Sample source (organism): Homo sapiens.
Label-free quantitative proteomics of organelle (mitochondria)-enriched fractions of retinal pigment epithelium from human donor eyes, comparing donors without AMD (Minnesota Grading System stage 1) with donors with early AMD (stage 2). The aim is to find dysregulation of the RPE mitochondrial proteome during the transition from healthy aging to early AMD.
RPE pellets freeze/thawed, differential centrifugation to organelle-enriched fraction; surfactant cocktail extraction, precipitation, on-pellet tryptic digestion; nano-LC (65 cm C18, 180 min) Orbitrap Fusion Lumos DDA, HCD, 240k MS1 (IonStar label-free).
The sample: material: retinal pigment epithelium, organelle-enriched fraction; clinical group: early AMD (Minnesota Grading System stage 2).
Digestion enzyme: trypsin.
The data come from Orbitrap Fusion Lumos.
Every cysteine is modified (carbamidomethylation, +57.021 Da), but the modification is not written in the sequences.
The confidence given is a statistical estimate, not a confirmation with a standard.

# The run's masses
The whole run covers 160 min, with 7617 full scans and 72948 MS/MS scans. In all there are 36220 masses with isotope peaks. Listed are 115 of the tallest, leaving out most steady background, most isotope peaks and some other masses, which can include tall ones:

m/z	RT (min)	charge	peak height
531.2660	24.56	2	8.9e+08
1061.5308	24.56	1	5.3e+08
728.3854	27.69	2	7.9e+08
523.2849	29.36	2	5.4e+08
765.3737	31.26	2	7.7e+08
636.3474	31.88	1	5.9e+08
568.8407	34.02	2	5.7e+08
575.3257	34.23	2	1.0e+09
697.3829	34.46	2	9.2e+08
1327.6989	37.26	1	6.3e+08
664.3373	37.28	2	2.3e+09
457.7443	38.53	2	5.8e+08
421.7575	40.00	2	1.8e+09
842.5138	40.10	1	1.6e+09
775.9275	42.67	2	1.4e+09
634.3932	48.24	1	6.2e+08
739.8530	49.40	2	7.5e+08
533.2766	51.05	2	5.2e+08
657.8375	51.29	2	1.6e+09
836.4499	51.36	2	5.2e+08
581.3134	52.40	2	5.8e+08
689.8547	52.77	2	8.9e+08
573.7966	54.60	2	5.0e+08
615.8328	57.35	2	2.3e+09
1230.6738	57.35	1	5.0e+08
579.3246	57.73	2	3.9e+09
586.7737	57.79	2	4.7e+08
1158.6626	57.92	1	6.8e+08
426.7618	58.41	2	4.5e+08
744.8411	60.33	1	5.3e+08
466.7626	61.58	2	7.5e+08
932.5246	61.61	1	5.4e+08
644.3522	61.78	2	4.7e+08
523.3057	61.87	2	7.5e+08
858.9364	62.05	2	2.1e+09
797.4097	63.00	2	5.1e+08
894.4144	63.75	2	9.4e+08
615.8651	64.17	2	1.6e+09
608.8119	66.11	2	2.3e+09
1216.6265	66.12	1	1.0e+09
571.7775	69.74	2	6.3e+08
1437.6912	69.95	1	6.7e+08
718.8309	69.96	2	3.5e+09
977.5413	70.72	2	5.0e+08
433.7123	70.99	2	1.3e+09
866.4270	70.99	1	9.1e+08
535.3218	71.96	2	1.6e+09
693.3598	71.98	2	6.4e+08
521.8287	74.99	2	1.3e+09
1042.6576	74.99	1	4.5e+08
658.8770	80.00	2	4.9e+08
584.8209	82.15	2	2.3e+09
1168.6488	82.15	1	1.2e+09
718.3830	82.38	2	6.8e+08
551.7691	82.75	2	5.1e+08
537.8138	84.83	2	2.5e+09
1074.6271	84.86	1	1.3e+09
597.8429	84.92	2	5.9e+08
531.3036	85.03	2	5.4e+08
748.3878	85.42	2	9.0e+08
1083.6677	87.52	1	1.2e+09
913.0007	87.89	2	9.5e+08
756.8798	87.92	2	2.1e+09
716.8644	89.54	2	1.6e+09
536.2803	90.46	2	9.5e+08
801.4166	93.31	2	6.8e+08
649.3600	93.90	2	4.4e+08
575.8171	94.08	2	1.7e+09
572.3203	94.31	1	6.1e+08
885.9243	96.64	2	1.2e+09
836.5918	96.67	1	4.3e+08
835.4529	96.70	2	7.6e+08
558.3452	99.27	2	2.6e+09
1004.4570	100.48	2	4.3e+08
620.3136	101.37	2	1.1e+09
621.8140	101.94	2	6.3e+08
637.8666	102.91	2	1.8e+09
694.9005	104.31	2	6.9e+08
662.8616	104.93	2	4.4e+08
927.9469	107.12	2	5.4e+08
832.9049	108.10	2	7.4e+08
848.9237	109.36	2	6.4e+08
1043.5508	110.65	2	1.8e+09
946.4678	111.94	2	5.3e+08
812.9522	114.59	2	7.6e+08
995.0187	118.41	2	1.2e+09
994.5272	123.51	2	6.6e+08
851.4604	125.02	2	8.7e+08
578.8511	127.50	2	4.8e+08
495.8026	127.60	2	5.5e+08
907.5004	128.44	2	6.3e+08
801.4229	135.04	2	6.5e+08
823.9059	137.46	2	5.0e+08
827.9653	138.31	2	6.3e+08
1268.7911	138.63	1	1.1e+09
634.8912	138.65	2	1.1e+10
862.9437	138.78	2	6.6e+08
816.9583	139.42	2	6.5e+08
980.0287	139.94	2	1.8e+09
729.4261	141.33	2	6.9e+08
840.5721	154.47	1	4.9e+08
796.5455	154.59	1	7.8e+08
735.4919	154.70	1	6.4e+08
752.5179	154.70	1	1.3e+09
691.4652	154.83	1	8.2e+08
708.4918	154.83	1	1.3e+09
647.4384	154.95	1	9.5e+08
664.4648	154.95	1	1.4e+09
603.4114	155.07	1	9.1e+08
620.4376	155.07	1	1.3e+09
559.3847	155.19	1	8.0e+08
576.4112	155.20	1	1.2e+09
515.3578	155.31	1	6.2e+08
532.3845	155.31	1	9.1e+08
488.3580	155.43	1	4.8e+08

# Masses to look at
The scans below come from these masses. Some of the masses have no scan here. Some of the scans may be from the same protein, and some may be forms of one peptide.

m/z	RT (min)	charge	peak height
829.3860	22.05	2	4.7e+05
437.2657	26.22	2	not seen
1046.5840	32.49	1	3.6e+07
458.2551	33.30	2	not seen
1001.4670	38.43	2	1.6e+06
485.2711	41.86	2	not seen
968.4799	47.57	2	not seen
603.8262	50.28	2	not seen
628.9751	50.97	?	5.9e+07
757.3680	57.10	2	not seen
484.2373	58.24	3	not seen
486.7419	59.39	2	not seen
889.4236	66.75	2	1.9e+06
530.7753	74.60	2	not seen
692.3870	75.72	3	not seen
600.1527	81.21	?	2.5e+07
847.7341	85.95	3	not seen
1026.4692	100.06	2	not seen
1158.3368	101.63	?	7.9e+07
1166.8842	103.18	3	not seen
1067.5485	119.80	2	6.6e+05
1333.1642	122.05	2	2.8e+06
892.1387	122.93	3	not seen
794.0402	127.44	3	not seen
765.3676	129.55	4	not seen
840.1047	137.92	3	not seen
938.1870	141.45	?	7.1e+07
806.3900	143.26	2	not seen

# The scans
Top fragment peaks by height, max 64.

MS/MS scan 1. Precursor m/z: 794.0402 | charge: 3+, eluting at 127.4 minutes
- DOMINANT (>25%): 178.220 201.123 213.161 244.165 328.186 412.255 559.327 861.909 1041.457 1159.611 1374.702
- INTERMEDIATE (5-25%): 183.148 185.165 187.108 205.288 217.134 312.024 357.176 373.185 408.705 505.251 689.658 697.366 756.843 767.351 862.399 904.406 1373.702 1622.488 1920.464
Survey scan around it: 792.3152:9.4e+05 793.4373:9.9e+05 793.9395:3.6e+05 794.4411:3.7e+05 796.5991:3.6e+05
ID: DLQAETPLGDLWHHDFWGSR
Confidence in the match: probable, 90%
Protein: Protein O-mannosyl-transferase TMTC4 (TMTC4, Q5T4D3)
Labelled peaks:
- a2, 201.123
- b3, 357.176
- y4, 505.251
- y12++, 756.843
- y6, 767.351
- y14++, 861.909
- y7, 904.406
- y8, 1041.457
Apparently also in the isolation window: LVDVPFQVEFPAPK (2+), giving b2 213.161, y2 244.165, b3 328.186, y4 412.255, y5 559.327, y10 1159.611, y12 1373.702

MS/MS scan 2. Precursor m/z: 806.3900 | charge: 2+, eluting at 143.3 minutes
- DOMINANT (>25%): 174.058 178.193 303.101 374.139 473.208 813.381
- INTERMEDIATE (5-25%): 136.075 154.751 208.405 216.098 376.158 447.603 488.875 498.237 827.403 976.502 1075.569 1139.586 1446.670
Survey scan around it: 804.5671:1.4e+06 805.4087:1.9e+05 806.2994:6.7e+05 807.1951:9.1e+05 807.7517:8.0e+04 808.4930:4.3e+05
ID: (+42.01)-MEAVVNLYQEVM(+15.99)K
Confidence in the match: probable, 90%
Protein: Very long chain fatty acid elongase 1 (ELOVL1, Q9BW60)
Labelled peaks:
- immonium Y, 136.075
- b1, 174.058
- b2, 303.101
- b3, 374.139
- b4, 473.208
- y6, 813.381
- y9, 1139.586

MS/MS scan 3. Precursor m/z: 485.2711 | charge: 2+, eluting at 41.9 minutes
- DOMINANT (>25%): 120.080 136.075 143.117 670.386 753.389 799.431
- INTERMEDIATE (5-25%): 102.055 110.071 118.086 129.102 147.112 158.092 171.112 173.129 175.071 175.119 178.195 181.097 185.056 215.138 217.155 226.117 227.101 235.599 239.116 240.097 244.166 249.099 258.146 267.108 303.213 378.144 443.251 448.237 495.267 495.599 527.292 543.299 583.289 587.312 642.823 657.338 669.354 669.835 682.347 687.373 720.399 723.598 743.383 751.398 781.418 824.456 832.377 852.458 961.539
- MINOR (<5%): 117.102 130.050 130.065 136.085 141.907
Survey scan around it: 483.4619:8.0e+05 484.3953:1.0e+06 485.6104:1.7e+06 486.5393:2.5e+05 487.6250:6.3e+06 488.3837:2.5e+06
ID: GLEARPEVV
Confidence in the match: secure, 98%
Protein: Cadherin-3 (CDH3, P22223)
Labelled peaks:
- immonium E, 102.055
- y1, 118.086
- a2, 143.117
- b2, 171.112
- y2, 217.155
- int PE, 227.101
- y4, 443.251
- b5, 527.292
- y6, 670.386
- b7, 753.389
- y7-H2O, 781.418
- y7, 799.431
- b8, 852.458

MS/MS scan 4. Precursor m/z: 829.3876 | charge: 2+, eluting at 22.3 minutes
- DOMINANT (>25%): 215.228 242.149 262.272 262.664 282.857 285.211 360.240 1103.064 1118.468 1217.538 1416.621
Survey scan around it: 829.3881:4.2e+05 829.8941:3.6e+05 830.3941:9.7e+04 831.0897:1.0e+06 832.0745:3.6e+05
ID: LQAQVECSHSSQQR
Confidence in the match: uncertain, 60%
Not ruled out: none of these, uncertain, 40%
Protein: Golgin subfamily A member 3 (GOLGA3, Q08378), if the peptide is right
Labelled peaks:
- b2, 242.149
- y9, 1118.468
- y10, 1217.538
- y12, 1416.621

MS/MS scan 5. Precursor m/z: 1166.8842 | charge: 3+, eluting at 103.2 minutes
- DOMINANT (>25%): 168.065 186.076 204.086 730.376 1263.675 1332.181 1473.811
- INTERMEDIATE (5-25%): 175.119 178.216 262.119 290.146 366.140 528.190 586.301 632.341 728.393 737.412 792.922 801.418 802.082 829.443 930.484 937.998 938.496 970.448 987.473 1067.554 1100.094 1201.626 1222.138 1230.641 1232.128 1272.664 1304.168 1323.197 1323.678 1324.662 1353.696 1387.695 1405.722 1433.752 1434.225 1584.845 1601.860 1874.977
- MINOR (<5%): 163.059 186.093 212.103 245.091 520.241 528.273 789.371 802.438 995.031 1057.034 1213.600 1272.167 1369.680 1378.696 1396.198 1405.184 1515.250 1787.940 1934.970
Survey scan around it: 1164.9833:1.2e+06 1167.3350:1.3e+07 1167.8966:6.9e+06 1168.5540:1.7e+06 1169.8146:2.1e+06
ID: FNPNISWQPIPVHTVPITEDR, glycosylated (about 1038 Da of glycan, composition uncertain)
Confidence in the match: probable, 90%
Protein: Lysosomal acid phosphatase (ACP2, P11117)
Labelled peaks:
- HexNAc-2H2O oxonium, 168.065
- y1, 175.119
- HexNAc-H2O oxonium, 186.076
- HexNAc oxonium, 204.086
- int NP, 212.103
- b2-NH3, 245.091
- b2, 262.119
- y2, 290.146
- HexHexNAc oxonium, 366.140
- y4, 520.241
- Hex2HexNAc oxonium, 528.190
- b5, 586.301
- y11++, 632.341
- y13-H2O++, 728.393
- y6, 730.376
- y13++, 737.412
- y14-NH3++, 792.922
- y7, 829.443
- y8, 930.484
- y16++, 937.998
- y16++ isotope, 938.496
- b8-NH3, 970.448
- b8, 987.473
- y9, 1067.554
- y19++, 1100.094
- Y0++, 1230.641
- y11, 1263.675
- Y1++, 1332.181
- Y1+Fuc++, 1405.184
- y13, 1473.811
- y14-NH3, 1584.845
- y14, 1601.860
- y15, 1787.940
- y16, 1874.977

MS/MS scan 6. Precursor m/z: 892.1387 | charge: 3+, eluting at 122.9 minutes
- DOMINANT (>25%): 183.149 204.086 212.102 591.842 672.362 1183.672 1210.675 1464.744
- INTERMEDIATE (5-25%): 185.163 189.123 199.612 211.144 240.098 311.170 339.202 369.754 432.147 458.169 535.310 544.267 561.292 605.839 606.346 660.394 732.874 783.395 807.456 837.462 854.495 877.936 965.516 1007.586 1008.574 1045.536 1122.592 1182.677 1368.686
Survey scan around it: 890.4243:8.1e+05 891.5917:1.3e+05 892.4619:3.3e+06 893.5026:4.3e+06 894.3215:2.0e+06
ID: RLCNKPIQSLPNMDSIFSEALLK
Confidence in the match: probable, 90%
Protein: Peroxisomal bifunctional enzyme (EHHADH, Q08426)
Labelled peaks:
- int PIQ, 339.202
- int PNMD, 458.169
- b4, 544.267
- b10++, 605.839
- b10++ isotope, 606.346
- y6, 660.394
- b5, 672.362
- y13++, 732.874
- y7, 807.456
- b15++, 877.936
- y9, 1007.586
- a10, 1182.677
- a10 isotope, 1183.672
- b10, 1210.675
- y13, 1464.744

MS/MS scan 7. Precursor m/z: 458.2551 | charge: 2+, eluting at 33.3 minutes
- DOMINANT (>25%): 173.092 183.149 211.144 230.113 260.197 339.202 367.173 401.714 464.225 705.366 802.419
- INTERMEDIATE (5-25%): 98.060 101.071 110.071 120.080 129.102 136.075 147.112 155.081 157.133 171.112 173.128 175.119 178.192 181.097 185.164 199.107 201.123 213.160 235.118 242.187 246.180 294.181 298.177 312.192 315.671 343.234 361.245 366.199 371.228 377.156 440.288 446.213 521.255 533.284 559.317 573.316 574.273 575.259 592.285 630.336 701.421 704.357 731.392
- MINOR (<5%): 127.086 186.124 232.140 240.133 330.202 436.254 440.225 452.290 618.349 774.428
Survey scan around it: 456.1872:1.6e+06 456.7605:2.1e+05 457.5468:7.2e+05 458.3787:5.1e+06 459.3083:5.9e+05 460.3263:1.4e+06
ID: IPLQPHGPG
Confidence in the match: secure, 99%
Protein: Organic anion transporter 3 (SLC22A8, Q8TCC7)
Labelled peaks:
- immonium Q, 101.071
- immonium H, 110.071
- y2-H2O, 155.081
- y2, 173.092
- a2, 183.149
- b2, 211.144
- y3, 230.113
- int PH, 235.118
- int PLQ, 339.202
- y4, 367.173
- y8++, 401.714
- int PLQP, 436.254
- b4, 452.290
- y5, 464.225
- int PLQPH, 573.316
- y6-NH3, 575.259
- y6, 592.285
- int PLQPHG, 630.336
- y7, 705.366
- y8, 802.419

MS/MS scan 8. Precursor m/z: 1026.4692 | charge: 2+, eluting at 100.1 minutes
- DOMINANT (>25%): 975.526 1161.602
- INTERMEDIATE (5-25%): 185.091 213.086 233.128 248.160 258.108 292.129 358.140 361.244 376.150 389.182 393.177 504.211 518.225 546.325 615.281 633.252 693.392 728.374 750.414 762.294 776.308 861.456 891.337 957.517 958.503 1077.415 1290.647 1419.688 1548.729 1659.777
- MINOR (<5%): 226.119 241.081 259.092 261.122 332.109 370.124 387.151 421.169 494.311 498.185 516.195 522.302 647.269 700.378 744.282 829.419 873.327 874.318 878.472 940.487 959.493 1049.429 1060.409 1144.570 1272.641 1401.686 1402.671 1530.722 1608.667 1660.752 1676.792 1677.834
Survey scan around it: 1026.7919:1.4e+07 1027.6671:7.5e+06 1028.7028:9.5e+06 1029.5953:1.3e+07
ID: DPYQEEEWPQGFGQLTK
Confidence in the match: secure, 99%
Protein: Lysosomal acid phosphatase (ACP2, P11117)
Labelled peaks:
- a2, 185.091
- b2, 213.086
- int PQ, 226.119
- int PY-CO, 233.128
- int EE-H2O, 241.081
- y2, 248.160
- int QE, 258.108
- int EE, 259.092
- int PY, 261.122
- int YQ, 292.129
- b3-H2O, 358.140
- y3, 361.244
- b3, 376.150
- int QEE, 387.151
- int PYQ, 389.182
- int YQE, 421.169
- b4, 504.211
- int QEEE, 516.195
- int PYQE, 518.225
- y5, 546.325
- b5, 633.252
- int PYQEE, 647.269
- y6, 693.392
- b6-H2O, 744.282
- y7, 750.414
- b6, 762.294
- int PYQEEE, 776.308
- b7-H2O, 873.327
- b7-NH3, 874.318
- y8, 878.472
- b7, 891.337
- y9-H2O, 957.517
- y9-NH3, 958.503
- y9, 975.526
- b8, 1077.415
- y10-NH3, 1144.570
- y10, 1161.602
- y11-H2O, 1272.641
- y11, 1290.647
- y12-H2O, 1401.686
- y12-NH3, 1402.671
- y12, 1419.688
- y13-H2O, 1530.722
- y13, 1548.729
- y14-NH3, 1659.777
- y14, 1676.792

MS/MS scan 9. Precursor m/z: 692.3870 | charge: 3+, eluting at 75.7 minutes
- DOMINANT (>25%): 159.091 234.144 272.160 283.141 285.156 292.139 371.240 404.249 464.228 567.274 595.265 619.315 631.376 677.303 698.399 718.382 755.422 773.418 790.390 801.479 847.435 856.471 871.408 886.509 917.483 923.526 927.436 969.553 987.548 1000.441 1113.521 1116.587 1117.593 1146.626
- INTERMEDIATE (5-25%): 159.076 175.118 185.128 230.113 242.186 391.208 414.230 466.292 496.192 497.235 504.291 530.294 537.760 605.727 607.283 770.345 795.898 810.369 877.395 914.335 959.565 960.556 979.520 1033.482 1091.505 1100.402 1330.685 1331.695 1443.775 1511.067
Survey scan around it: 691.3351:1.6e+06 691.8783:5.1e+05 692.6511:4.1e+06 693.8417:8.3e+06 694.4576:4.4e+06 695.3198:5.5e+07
ID: LKPGHVLDVEGEGLNLGISK
Confidence in the match: secure, 99%
Protein: Plexin-B3 (PLXNB3, Q9ULL4)
Labelled peaks:
- y2, 234.144
- b2, 242.186
- int GLN, 285.156
- int PGH, 292.139
- int PGHV, 391.208
- y4, 404.249
- int PGHVL, 504.291
- int PGHVLD, 619.315
- y6, 631.376
- y8, 801.479
- y18++, 917.483
- b9, 959.565
- y10, 987.548
- y11, 1116.587
- y11 isotope, 1117.593
- y13, 1330.685
- b13, 1331.695
- y14, 1443.775
Apparently also in the isolation window: LATQLTGPVMPVR (2+), giving y1 175.118, b2 185.128, y3 371.240, b4 414.230, y6 698.399, y7 755.422, y8 856.471, y9 969.553

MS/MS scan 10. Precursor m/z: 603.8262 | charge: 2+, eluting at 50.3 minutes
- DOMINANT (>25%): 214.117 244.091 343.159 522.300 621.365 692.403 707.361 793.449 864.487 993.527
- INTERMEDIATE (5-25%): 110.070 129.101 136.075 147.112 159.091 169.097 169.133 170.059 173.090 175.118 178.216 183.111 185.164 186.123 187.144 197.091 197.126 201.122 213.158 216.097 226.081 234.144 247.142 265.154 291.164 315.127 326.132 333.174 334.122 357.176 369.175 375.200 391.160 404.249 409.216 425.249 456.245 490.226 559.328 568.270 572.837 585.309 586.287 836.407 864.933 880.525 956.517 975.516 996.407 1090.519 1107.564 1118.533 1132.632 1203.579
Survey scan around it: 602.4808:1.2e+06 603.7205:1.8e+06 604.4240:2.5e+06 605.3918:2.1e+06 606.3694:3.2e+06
ID: VNEATAVLYAR
Confidence in the match: secure, 99%
Protein: Zinc finger ZZ-type and EF-hand domain-containing protein 1 (ZZEF1, O43149)
Labelled peaks:
- immonium Y, 136.075
- int AT, 173.090
- y1, 175.118
- int VL-CO, 185.164
- a2, 186.123
- b2-NH3, 197.091
- int VL, 213.158
- b2, 214.117
- int NE-CO, 216.097
- int NE-H2O, 226.081
- int NE, 244.091
- int NEA, 315.127
- b3-NH3, 326.132
- b3, 343.159
- y3, 409.216
- y4, 522.300
- b6-H2O, 568.270
- y5, 621.365
- y6, 692.403
- y7, 793.449
- y8, 864.487
- y9-H2O, 975.516
- y9, 993.527
- y10, 1107.564

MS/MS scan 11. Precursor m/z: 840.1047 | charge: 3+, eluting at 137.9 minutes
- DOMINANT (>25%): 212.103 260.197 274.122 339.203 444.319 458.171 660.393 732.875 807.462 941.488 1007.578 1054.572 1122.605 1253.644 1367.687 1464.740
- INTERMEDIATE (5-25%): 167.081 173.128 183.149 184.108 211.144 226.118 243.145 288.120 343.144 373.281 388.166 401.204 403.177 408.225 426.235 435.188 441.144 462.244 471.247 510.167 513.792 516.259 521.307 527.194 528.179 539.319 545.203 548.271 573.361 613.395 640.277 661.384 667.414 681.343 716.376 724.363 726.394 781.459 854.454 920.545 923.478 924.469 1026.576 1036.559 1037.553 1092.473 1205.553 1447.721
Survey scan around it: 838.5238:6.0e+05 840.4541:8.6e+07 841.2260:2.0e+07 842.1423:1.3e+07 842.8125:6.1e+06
Compared with scan 6, this peptide measures about 156.10 Da lighter. Recurring here: scan 6's y6, y7, y9, y13 and y13++. Shifted by that mass: scan 6's b4 to 388.166 (b3 here), b5 to 516.259 (b4 here), b10 to 1054.572 (b9 here).
ID: LCNKPIQSLPNMDSIFSEALLK
Confidence in the match: secure, 99%
Protein: Peroxisomal bifunctional enzyme (EHHADH, Q08426)
Labelled peaks:
- int PI-CO, 183.149
- int PN-CO, 184.108
- int PI, 211.144
- int PN, 212.103
- int NK, 243.145
- y2, 260.197
- b2, 274.122
- int SEA, 288.120
- int PIQ, 339.203
- int PNM, 343.144
- y3, 373.281
- b3, 388.166
- int SEAL, 401.204
- int CNK, 403.177
- int PIQS, 426.235
- int FSEA, 435.188
- y4, 444.319
- int PNMD, 458.171
- b8-H2O++, 462.244
- b8++, 471.247
- b4, 516.259
- int PIQSL, 539.319
- int PNMDS, 545.203
- y5, 573.361
- y6, 660.393
- y13-NH3++, 724.363
- b6, 726.394
- y13++, 732.875
- y7, 807.462
- b7, 854.454
- y8, 920.545
- b8-H2O, 923.478
- b8-NH3, 924.469
- b8, 941.488
- y9, 1007.578
- a9, 1026.576
- b9-H2O, 1036.559
- b9-NH3, 1037.553
- b9, 1054.572
- y10, 1122.605
- y11, 1253.644
- y12, 1367.687
- y13-NH3, 1447.721
- y13, 1464.740

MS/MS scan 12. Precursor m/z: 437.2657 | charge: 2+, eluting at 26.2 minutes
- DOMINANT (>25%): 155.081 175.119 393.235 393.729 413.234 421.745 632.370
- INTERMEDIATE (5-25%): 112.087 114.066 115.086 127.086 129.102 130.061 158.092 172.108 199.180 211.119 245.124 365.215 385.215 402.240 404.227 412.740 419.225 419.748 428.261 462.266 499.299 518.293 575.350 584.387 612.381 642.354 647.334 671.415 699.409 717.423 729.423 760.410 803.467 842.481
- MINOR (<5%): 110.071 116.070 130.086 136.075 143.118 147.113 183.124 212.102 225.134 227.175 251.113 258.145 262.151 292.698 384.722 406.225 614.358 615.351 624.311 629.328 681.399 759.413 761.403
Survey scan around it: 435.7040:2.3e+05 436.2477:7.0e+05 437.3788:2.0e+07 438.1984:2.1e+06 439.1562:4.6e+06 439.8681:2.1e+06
ID: GR(+28.03)GLSLSR
Confidence in the match: probable, 90%
Protein: Myelin basic protein (MBP, P02686)
Labelled peaks:
- immonium R-NH3, 112.087
- y1-NH3, 158.092
- y1, 175.119
- b2-NH3, 225.134
- y2-NH3, 245.124
- int GLS, 258.145
- y2, 262.151
- parent-H2O++, 428.261
- y4, 462.266
- b5, 499.299
- y5, 575.350
- a6, 584.387
- b6, 612.381
- y6-H2O, 614.358
- y6, 632.370
- a7, 671.415
- b7-H2O, 681.399
- b7, 699.409

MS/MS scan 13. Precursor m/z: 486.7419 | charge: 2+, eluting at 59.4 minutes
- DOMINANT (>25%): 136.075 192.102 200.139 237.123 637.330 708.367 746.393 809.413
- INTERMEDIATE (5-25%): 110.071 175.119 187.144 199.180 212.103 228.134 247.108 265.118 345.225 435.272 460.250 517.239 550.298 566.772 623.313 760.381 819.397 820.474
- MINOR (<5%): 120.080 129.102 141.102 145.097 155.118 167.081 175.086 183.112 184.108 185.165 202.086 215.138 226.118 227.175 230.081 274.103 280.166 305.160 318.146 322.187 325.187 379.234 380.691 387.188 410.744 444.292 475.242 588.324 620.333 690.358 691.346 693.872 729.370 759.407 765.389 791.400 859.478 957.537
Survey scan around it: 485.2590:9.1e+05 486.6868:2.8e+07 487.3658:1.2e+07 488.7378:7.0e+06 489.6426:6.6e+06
ID: YTASDLFR
Confidence in the match: secure, 99%
Protein: Organic anion transporter 3 (SLC22A8, Q8TCC7)
Labelled peaks:
- immonium F, 120.080
- immonium Y, 136.075
- y1, 175.119
- a2, 237.123
- b2-H2O, 247.108
- b2, 265.118
- int ASD, 274.103
- y2-NH3, 305.160
- b3-H2O, 318.146
- y2, 322.187
- int ASDL, 387.188
- y3, 435.272
- y4, 550.298
- y5, 637.330
- y6-H2O, 690.358
- y6-NH3, 691.346
- y6, 708.367
- y7-H2O, 791.400
- y7, 809.413

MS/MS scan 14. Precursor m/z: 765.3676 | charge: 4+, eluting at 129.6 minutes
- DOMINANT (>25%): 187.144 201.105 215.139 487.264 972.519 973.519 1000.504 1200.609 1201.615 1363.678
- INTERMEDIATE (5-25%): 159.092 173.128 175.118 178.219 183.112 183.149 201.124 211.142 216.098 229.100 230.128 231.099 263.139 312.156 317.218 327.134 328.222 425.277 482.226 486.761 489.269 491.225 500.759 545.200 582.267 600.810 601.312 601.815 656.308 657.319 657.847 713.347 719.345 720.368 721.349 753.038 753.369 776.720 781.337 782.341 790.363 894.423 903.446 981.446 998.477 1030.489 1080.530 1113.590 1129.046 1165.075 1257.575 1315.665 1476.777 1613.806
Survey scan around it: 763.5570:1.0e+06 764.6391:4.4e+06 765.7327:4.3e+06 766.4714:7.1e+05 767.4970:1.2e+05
ID: VTESQWAPTCADVHISYLPLAHMFER
Confidence in the match: secure, 98%
Protein: a variant or close relative of Long-chain-fatty-acid--CoA ligase 6 (ACSL6, Q9UKU0)
Labelled peaks:
- immonium W, 159.092
- a2, 173.128
- y1, 175.118
- b2-H2O, 183.112
- b2, 201.124
- b3-H2O, 312.156
- y8++, 500.759
- int PTCAD, 545.200
- y4, 582.267
- y19+++, 753.038
- y19+++ isotope, 753.369
- y20+++, 776.720
- y6, 790.363
- y7, 903.446
- y8, 1000.504
- y18++, 1080.530
- y9, 1113.590
- y19++, 1129.046
- y11, 1363.678
- y12, 1476.777
- y13, 1613.806
Apparently also in the isolation window: TLLPMPGVMVGDIGK (2+), giving b2 215.139, y3 317.218, b3 328.222, b4 425.277, y5 489.269, y10 972.519, y12 1200.609

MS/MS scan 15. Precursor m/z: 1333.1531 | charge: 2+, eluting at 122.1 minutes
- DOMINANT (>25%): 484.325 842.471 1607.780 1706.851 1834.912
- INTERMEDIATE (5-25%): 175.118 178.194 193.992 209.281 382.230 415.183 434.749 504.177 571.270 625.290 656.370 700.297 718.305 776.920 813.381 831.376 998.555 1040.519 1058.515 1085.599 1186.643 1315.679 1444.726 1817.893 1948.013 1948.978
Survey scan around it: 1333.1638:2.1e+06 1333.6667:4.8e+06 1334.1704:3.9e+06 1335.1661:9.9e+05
ID: LEGDMATIQVYEETSGVSVGDPVLR
Confidence in the match: secure, 99%
Protein: V-type proton ATPase catalytic subunit A (ATP6V1A, P38606)
Labelled peaks:
- y1, 175.118
- b4, 415.183
- y4, 484.325
- y6, 656.370
- b7-H2O, 700.297
- b7, 718.305
- b8-H2O, 813.381
- y8, 842.471
- y10, 998.555
- b10, 1058.515
- y11, 1085.599
- y12, 1186.643
- y13, 1315.679
- y14, 1444.726
- y15, 1607.780
- y16, 1706.851
- y17-NH3, 1817.893
- y17, 1834.912
- y18, 1948.013

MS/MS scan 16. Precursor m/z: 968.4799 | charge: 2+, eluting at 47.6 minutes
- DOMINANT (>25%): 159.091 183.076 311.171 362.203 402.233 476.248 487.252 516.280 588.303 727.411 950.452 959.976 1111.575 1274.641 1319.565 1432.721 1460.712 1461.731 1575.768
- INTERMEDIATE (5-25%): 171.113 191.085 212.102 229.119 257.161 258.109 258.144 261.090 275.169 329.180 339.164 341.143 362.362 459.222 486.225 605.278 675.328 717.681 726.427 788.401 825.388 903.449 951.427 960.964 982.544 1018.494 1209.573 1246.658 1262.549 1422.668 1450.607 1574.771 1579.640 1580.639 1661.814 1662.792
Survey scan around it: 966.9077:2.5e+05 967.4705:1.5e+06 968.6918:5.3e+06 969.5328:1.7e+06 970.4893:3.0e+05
ID: AVTELGRP(+15.99)AAEYWNSQK
Confidence in the match: favoured, 70%
Not ruled out: none of these, outside chance, 30%
Protein: HLA class II histocompatibility antigen, DP beta 1 chain (HLA-DPB1, P04440), if the peptide is right
Labelled peaks:
- immonium W, 159.091
- b2, 171.113
- y2-H2O, 257.161
- y2-NH3, 258.144
- y2, 275.169
- y3, 362.203
- y4-NH3, 459.222
- y4, 476.248
- y10++, 605.278
- b7, 727.411
- y6, 825.388
- parent-NH3++, 959.976
- b10, 982.544
- b11, 1111.575
- y10, 1209.573
- b12, 1274.641
- y12, 1422.668
- a13, 1432.721
- b13, 1460.712
- b14, 1574.771
- b14 isotope, 1575.768
- b15, 1661.814

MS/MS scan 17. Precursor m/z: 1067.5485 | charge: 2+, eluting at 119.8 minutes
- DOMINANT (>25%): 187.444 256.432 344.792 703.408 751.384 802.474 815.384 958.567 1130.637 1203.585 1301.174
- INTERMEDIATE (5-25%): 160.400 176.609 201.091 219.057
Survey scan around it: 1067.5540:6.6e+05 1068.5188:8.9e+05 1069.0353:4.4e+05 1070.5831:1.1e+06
ID: WFLNGQEETAGVVSTNLIR
Confidence in the match: uncertain, 60%
Not ruled out: none of these, uncertain, 40%
Protein: HLA class II histocompatibility antigen, DP beta 1 chain (HLA-DPB1, P04440), if the peptide is right
Labelled peaks:
- y6, 703.408
- y7, 802.474
- y9, 958.567
- y11, 1130.637

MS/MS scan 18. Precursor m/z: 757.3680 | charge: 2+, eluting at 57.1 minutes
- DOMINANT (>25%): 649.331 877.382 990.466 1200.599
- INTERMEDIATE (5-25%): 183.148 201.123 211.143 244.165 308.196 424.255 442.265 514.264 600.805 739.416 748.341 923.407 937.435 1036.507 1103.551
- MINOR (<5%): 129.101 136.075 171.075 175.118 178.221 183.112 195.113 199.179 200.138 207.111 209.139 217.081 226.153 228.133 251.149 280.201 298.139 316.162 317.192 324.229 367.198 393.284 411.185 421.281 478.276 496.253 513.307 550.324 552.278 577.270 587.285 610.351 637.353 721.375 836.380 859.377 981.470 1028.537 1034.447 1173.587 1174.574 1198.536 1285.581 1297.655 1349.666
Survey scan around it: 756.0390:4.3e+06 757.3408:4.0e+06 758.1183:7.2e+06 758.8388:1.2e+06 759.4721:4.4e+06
ID: TDPPIIEGNMEAAR
Confidence in the match: secure, 99%
Protein: Contactin-1 (CNTN1, Q12860)
Labelled peaks:
- y1, 175.118
- int PI-CO, 183.148
- int PP, 195.113
- int PI, 211.143
- b2, 217.081
- int PPI, 308.196
- y3, 317.192
- int PII, 324.229
- b4, 411.185
- int PPII, 421.281
- int PPIIE, 550.324
- y10++, 552.278
- y5, 577.270
- y11++, 600.805
- b6, 637.353
- y12++, 649.331
- y7, 748.341
- y8-H2O, 859.377
- y8, 877.382
- y9, 990.466
- y10, 1103.551
- y11, 1200.599
- y12, 1297.655

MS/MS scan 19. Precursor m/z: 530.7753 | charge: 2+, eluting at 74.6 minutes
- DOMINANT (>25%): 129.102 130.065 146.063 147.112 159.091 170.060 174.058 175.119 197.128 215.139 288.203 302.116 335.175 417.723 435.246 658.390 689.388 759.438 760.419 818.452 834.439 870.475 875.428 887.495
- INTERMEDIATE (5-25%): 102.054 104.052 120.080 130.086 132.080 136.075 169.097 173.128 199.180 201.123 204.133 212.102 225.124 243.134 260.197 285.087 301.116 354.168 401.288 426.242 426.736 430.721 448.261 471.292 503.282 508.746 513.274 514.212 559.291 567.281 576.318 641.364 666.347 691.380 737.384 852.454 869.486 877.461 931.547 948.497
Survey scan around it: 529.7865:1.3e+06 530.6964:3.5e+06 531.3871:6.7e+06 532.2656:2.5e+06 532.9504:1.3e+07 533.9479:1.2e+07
ID: (+42.01)-MQTQEILR
Confidence in the match: secure, 99%
Protein: Long-chain-fatty-acid--CoA ligase 6 (ACSL6, Q9UKU0)
Labelled peaks:
- immonium E, 102.054
- immonium M, 104.052
- a1, 146.063
- b1, 174.058
- y1, 175.119
- b2-NH3, 285.087
- y2, 288.203
- b2, 302.116
- y3, 401.288
- y7-H2O++, 435.246
- y5-NH3, 641.364
- y5, 658.390
- y6, 759.438
- y7-H2O, 869.486
- y7-NH3, 870.475
- y7, 887.495

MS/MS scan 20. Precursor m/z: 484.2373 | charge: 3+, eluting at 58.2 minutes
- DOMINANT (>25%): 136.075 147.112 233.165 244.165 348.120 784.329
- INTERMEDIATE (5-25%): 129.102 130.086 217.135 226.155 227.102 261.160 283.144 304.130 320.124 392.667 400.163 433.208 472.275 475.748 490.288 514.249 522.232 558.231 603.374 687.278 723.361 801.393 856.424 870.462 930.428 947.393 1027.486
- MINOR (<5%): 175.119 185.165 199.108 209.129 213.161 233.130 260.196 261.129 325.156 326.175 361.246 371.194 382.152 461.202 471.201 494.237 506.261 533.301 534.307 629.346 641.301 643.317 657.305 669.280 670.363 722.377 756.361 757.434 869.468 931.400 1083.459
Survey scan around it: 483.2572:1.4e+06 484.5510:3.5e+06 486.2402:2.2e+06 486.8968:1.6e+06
ID: LFYPESAHFDPK
Confidence in the match: secure, 99%
Protein: CMP-N-acetylneuraminate-beta-galactosamide-alpha-2,3-sialyltransferase 4 (ST3GAL4, Q11206)
Labelled peaks:
- y1-H2O, 129.102
- y1-NH3, 130.086
- immonium Y, 136.075
- y1, 147.112
- int PE-CO, 199.108
- y2-H2O, 226.155
- int PE, 227.102
- a2, 233.165
- y2, 244.165
- b2, 261.160
- int HFD, 400.163
- int AHFD, 471.201
- y4, 506.261
- y9++, 514.249
- int PESAH, 522.232
- y5, 643.317
- y7, 801.393
- y8, 930.428
- y9, 1027.486

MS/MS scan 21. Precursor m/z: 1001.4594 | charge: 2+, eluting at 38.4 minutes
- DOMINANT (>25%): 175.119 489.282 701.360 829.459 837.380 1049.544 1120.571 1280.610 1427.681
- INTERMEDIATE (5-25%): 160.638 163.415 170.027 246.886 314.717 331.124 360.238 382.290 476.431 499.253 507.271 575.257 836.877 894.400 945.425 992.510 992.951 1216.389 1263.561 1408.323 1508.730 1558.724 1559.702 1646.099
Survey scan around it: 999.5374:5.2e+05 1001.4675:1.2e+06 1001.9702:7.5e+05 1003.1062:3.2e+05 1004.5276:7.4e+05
ID: ITDNMFCAGYKPDEGKR
Confidence in the match: secure, 99%
Protein: Prothrombin (F2, P00734)
Labelled peaks:
- y1, 175.119
- y3, 360.238
- y4, 489.282
- b5, 575.257
- y6, 701.360
- y7, 829.459
- y14++, 836.877
- y14++ isotope, 837.380
- y15++, 894.400
- y8, 992.510
- parent-NH3++, 992.951
- y9, 1049.544
- y10, 1120.571
- y11, 1280.610
- y12, 1427.681
- y13, 1558.724

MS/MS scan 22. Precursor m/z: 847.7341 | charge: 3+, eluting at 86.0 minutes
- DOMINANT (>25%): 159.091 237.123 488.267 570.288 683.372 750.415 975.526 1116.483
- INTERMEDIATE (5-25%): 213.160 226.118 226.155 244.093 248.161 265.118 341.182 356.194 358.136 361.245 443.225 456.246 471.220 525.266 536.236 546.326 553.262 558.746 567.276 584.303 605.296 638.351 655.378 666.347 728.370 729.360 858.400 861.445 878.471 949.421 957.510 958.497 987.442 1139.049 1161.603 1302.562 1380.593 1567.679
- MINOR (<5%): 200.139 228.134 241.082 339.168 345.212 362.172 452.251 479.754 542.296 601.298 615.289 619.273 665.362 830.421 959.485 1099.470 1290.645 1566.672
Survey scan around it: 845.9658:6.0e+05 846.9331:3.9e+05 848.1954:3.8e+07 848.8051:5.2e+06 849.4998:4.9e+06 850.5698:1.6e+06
Compared with scan 8, this peptide measures about 489.26 Da heavier. Shared peaks include scan 8's y2, y3, y5, y7, y8, y9, y10 and y11. Shifted by that mass: scan 8's b7 to 1380.593 (b11 here), b8 to 1566.672 (b12 here).
ID: TYPKDPYQEEEWPQGFGQLTK
Confidence in the match: secure, 99%
Protein: Lysosomal acid phosphatase (ACP2, P11117)
Labelled peaks:
- immonium W, 159.091
- int PQ, 226.118
- int PK, 226.155
- a2, 237.123
- y2, 248.161
- b2, 265.118
- int PKD, 341.182
- y3, 361.245
- b3, 362.172
- y9-NH3++, 479.754
- y9++, 488.267
- y5, 546.326
- int PKDPY, 601.298
- b5, 605.296
- int PQGFGQ, 615.289
- int PKDPYQ, 729.360
- y7, 750.415
- y8-NH3, 861.445
- y8, 878.471
- y9-H2O, 957.510
- y9-NH3, 958.497
- y9, 975.526
- y19++, 1139.049
- y10, 1161.603
- y11, 1290.645
- b11, 1380.593
- b12, 1566.672
- b12 isotope, 1567.679

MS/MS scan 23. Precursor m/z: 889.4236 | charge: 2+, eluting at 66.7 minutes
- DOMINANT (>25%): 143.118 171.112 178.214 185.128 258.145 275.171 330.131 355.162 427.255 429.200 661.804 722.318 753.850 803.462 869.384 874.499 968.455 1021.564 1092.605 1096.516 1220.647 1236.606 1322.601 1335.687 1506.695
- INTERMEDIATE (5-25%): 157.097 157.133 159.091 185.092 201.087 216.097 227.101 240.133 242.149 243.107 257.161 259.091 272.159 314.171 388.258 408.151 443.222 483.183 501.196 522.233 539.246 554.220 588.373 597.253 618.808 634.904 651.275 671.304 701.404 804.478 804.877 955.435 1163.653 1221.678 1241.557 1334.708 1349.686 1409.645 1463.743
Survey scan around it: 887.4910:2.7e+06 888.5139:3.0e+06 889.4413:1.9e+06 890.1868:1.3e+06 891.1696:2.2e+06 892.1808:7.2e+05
ID: AVTPSPEQVFAECSQK
Confidence in the match: secure, 99%
Protein: Zinc finger ZZ-type and EF-hand domain-containing protein 1 (ZZEF1, O43149)
Labelled peaks:
- a2, 143.118
- b2, 171.112
- y2-H2O, 257.161
- y2-NH3, 258.145
- b3, 272.159
- y2, 275.171
- int PEQ, 355.162
- y4, 522.233
- int PSPEQ, 539.246
- y5, 651.275
- y11++, 661.804
- y6, 722.318
- y13++, 753.850
- y7, 869.384
- y8, 968.455
- y9, 1096.516
- y11, 1322.601
- y12, 1409.645
- y13, 1506.695
Apparently also in the isolation window: IAEENGAAFAGGTSLIQK (2+), giving b2 185.128, b3 314.171, y3 388.258, y5 588.373, y8 803.462, y9 874.499, y10 1021.564, y11 1092.605, y14 1334.708, y15 1463.743

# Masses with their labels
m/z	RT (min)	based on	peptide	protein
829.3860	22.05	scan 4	LQAQVECSHSSQQR (uncertain)	GOLGA3, if the peptide is right
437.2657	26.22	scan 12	GR(+28.03)GLSLSR	MBP
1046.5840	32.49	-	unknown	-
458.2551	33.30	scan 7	IPLQPHGPG	SLC22A8
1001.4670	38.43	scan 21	ITDNMFCAGYKPDEGKR	F2
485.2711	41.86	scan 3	GLEARPEVV	CDH3
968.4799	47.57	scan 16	AVTELGRP(+15.99)AAEYWNSQK (uncertain)	HLA-DPB1, if the peptide is right
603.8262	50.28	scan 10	VNEATAVLYAR	ZZEF1
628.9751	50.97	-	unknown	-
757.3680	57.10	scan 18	TDPPIIEGNMEAAR	CNTN1
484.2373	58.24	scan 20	LFYPESAHFDPK	ST3GAL4
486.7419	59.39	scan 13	YTASDLFR	SLC22A8
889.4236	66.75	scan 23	AVTPSPEQVFAECSQK	ZZEF1
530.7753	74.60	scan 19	(+42.01)-MQTQEILR	ACSL6
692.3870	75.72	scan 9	LKPGHVLDVEGEGLNLGISK	PLXNB3
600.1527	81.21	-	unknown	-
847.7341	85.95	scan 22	TYPKDPYQEEEWPQGFGQLTK	ACP2
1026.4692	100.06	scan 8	DPYQEEEWPQGFGQLTK	ACP2
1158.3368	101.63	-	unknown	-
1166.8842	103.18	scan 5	FNPNISWQPIPVHTVPITEDR, glycosylated (about 1038 Da of glycan, composition uncertain)	ACP2
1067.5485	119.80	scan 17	WFLNGQEETAGVVSTNLIR (uncertain)	HLA-DPB1, if the peptide is right
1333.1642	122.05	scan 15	LEGDMATIQVYEETSGVSVGDPVLR	ATP6V1A
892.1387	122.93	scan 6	RLCNKPIQSLPNMDSIFSEALLK	EHHADH
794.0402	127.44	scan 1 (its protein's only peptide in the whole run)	DLQAETPLGDLWHHDFWGSR	TMTC4 (rests on one peptide)
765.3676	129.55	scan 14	VTESQWAPTCADVHISYLPLAHMFER	a variant or close relative of ACSL6
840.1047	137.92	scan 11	LCNKPIQSLPNMDSIFSEALLK	EHHADH
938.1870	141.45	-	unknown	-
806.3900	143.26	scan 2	(+42.01)-MEAVVNLYQEVM(+15.99)K	ELOVL1

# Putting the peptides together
- Scans 5, 8 and 22: 3 peptides of Lysosomal acid phosphatase (ACP2, P11117). These scans cover residues 50-70 and 130-150 of its 423 residues.
- Scans 6 and 11: 2 peptides of Peroxisomal bifunctional enzyme (EHHADH, Q08426). These scans cover residues 197-219 of its 723 residues.
- Scans 7 and 13: 2 peptides of Organic anion transporter 3 (SLC22A8, Q8TCC7). These scans cover residues 312-319 and 530-538 of its 542 residues.
- Scans 10 and 23: 2 peptides of Zinc finger ZZ-type and EF-hand domain-containing protein 1 (ZZEF1, O43149). These scans cover residues 2072-2087 and 2610-2620 of its 2961 residues.
- Scans 14 and 19: 2 peptides of Long-chain-fatty-acid--CoA ligase 6 (ACSL6, Q9UKU0) or of its close relatives.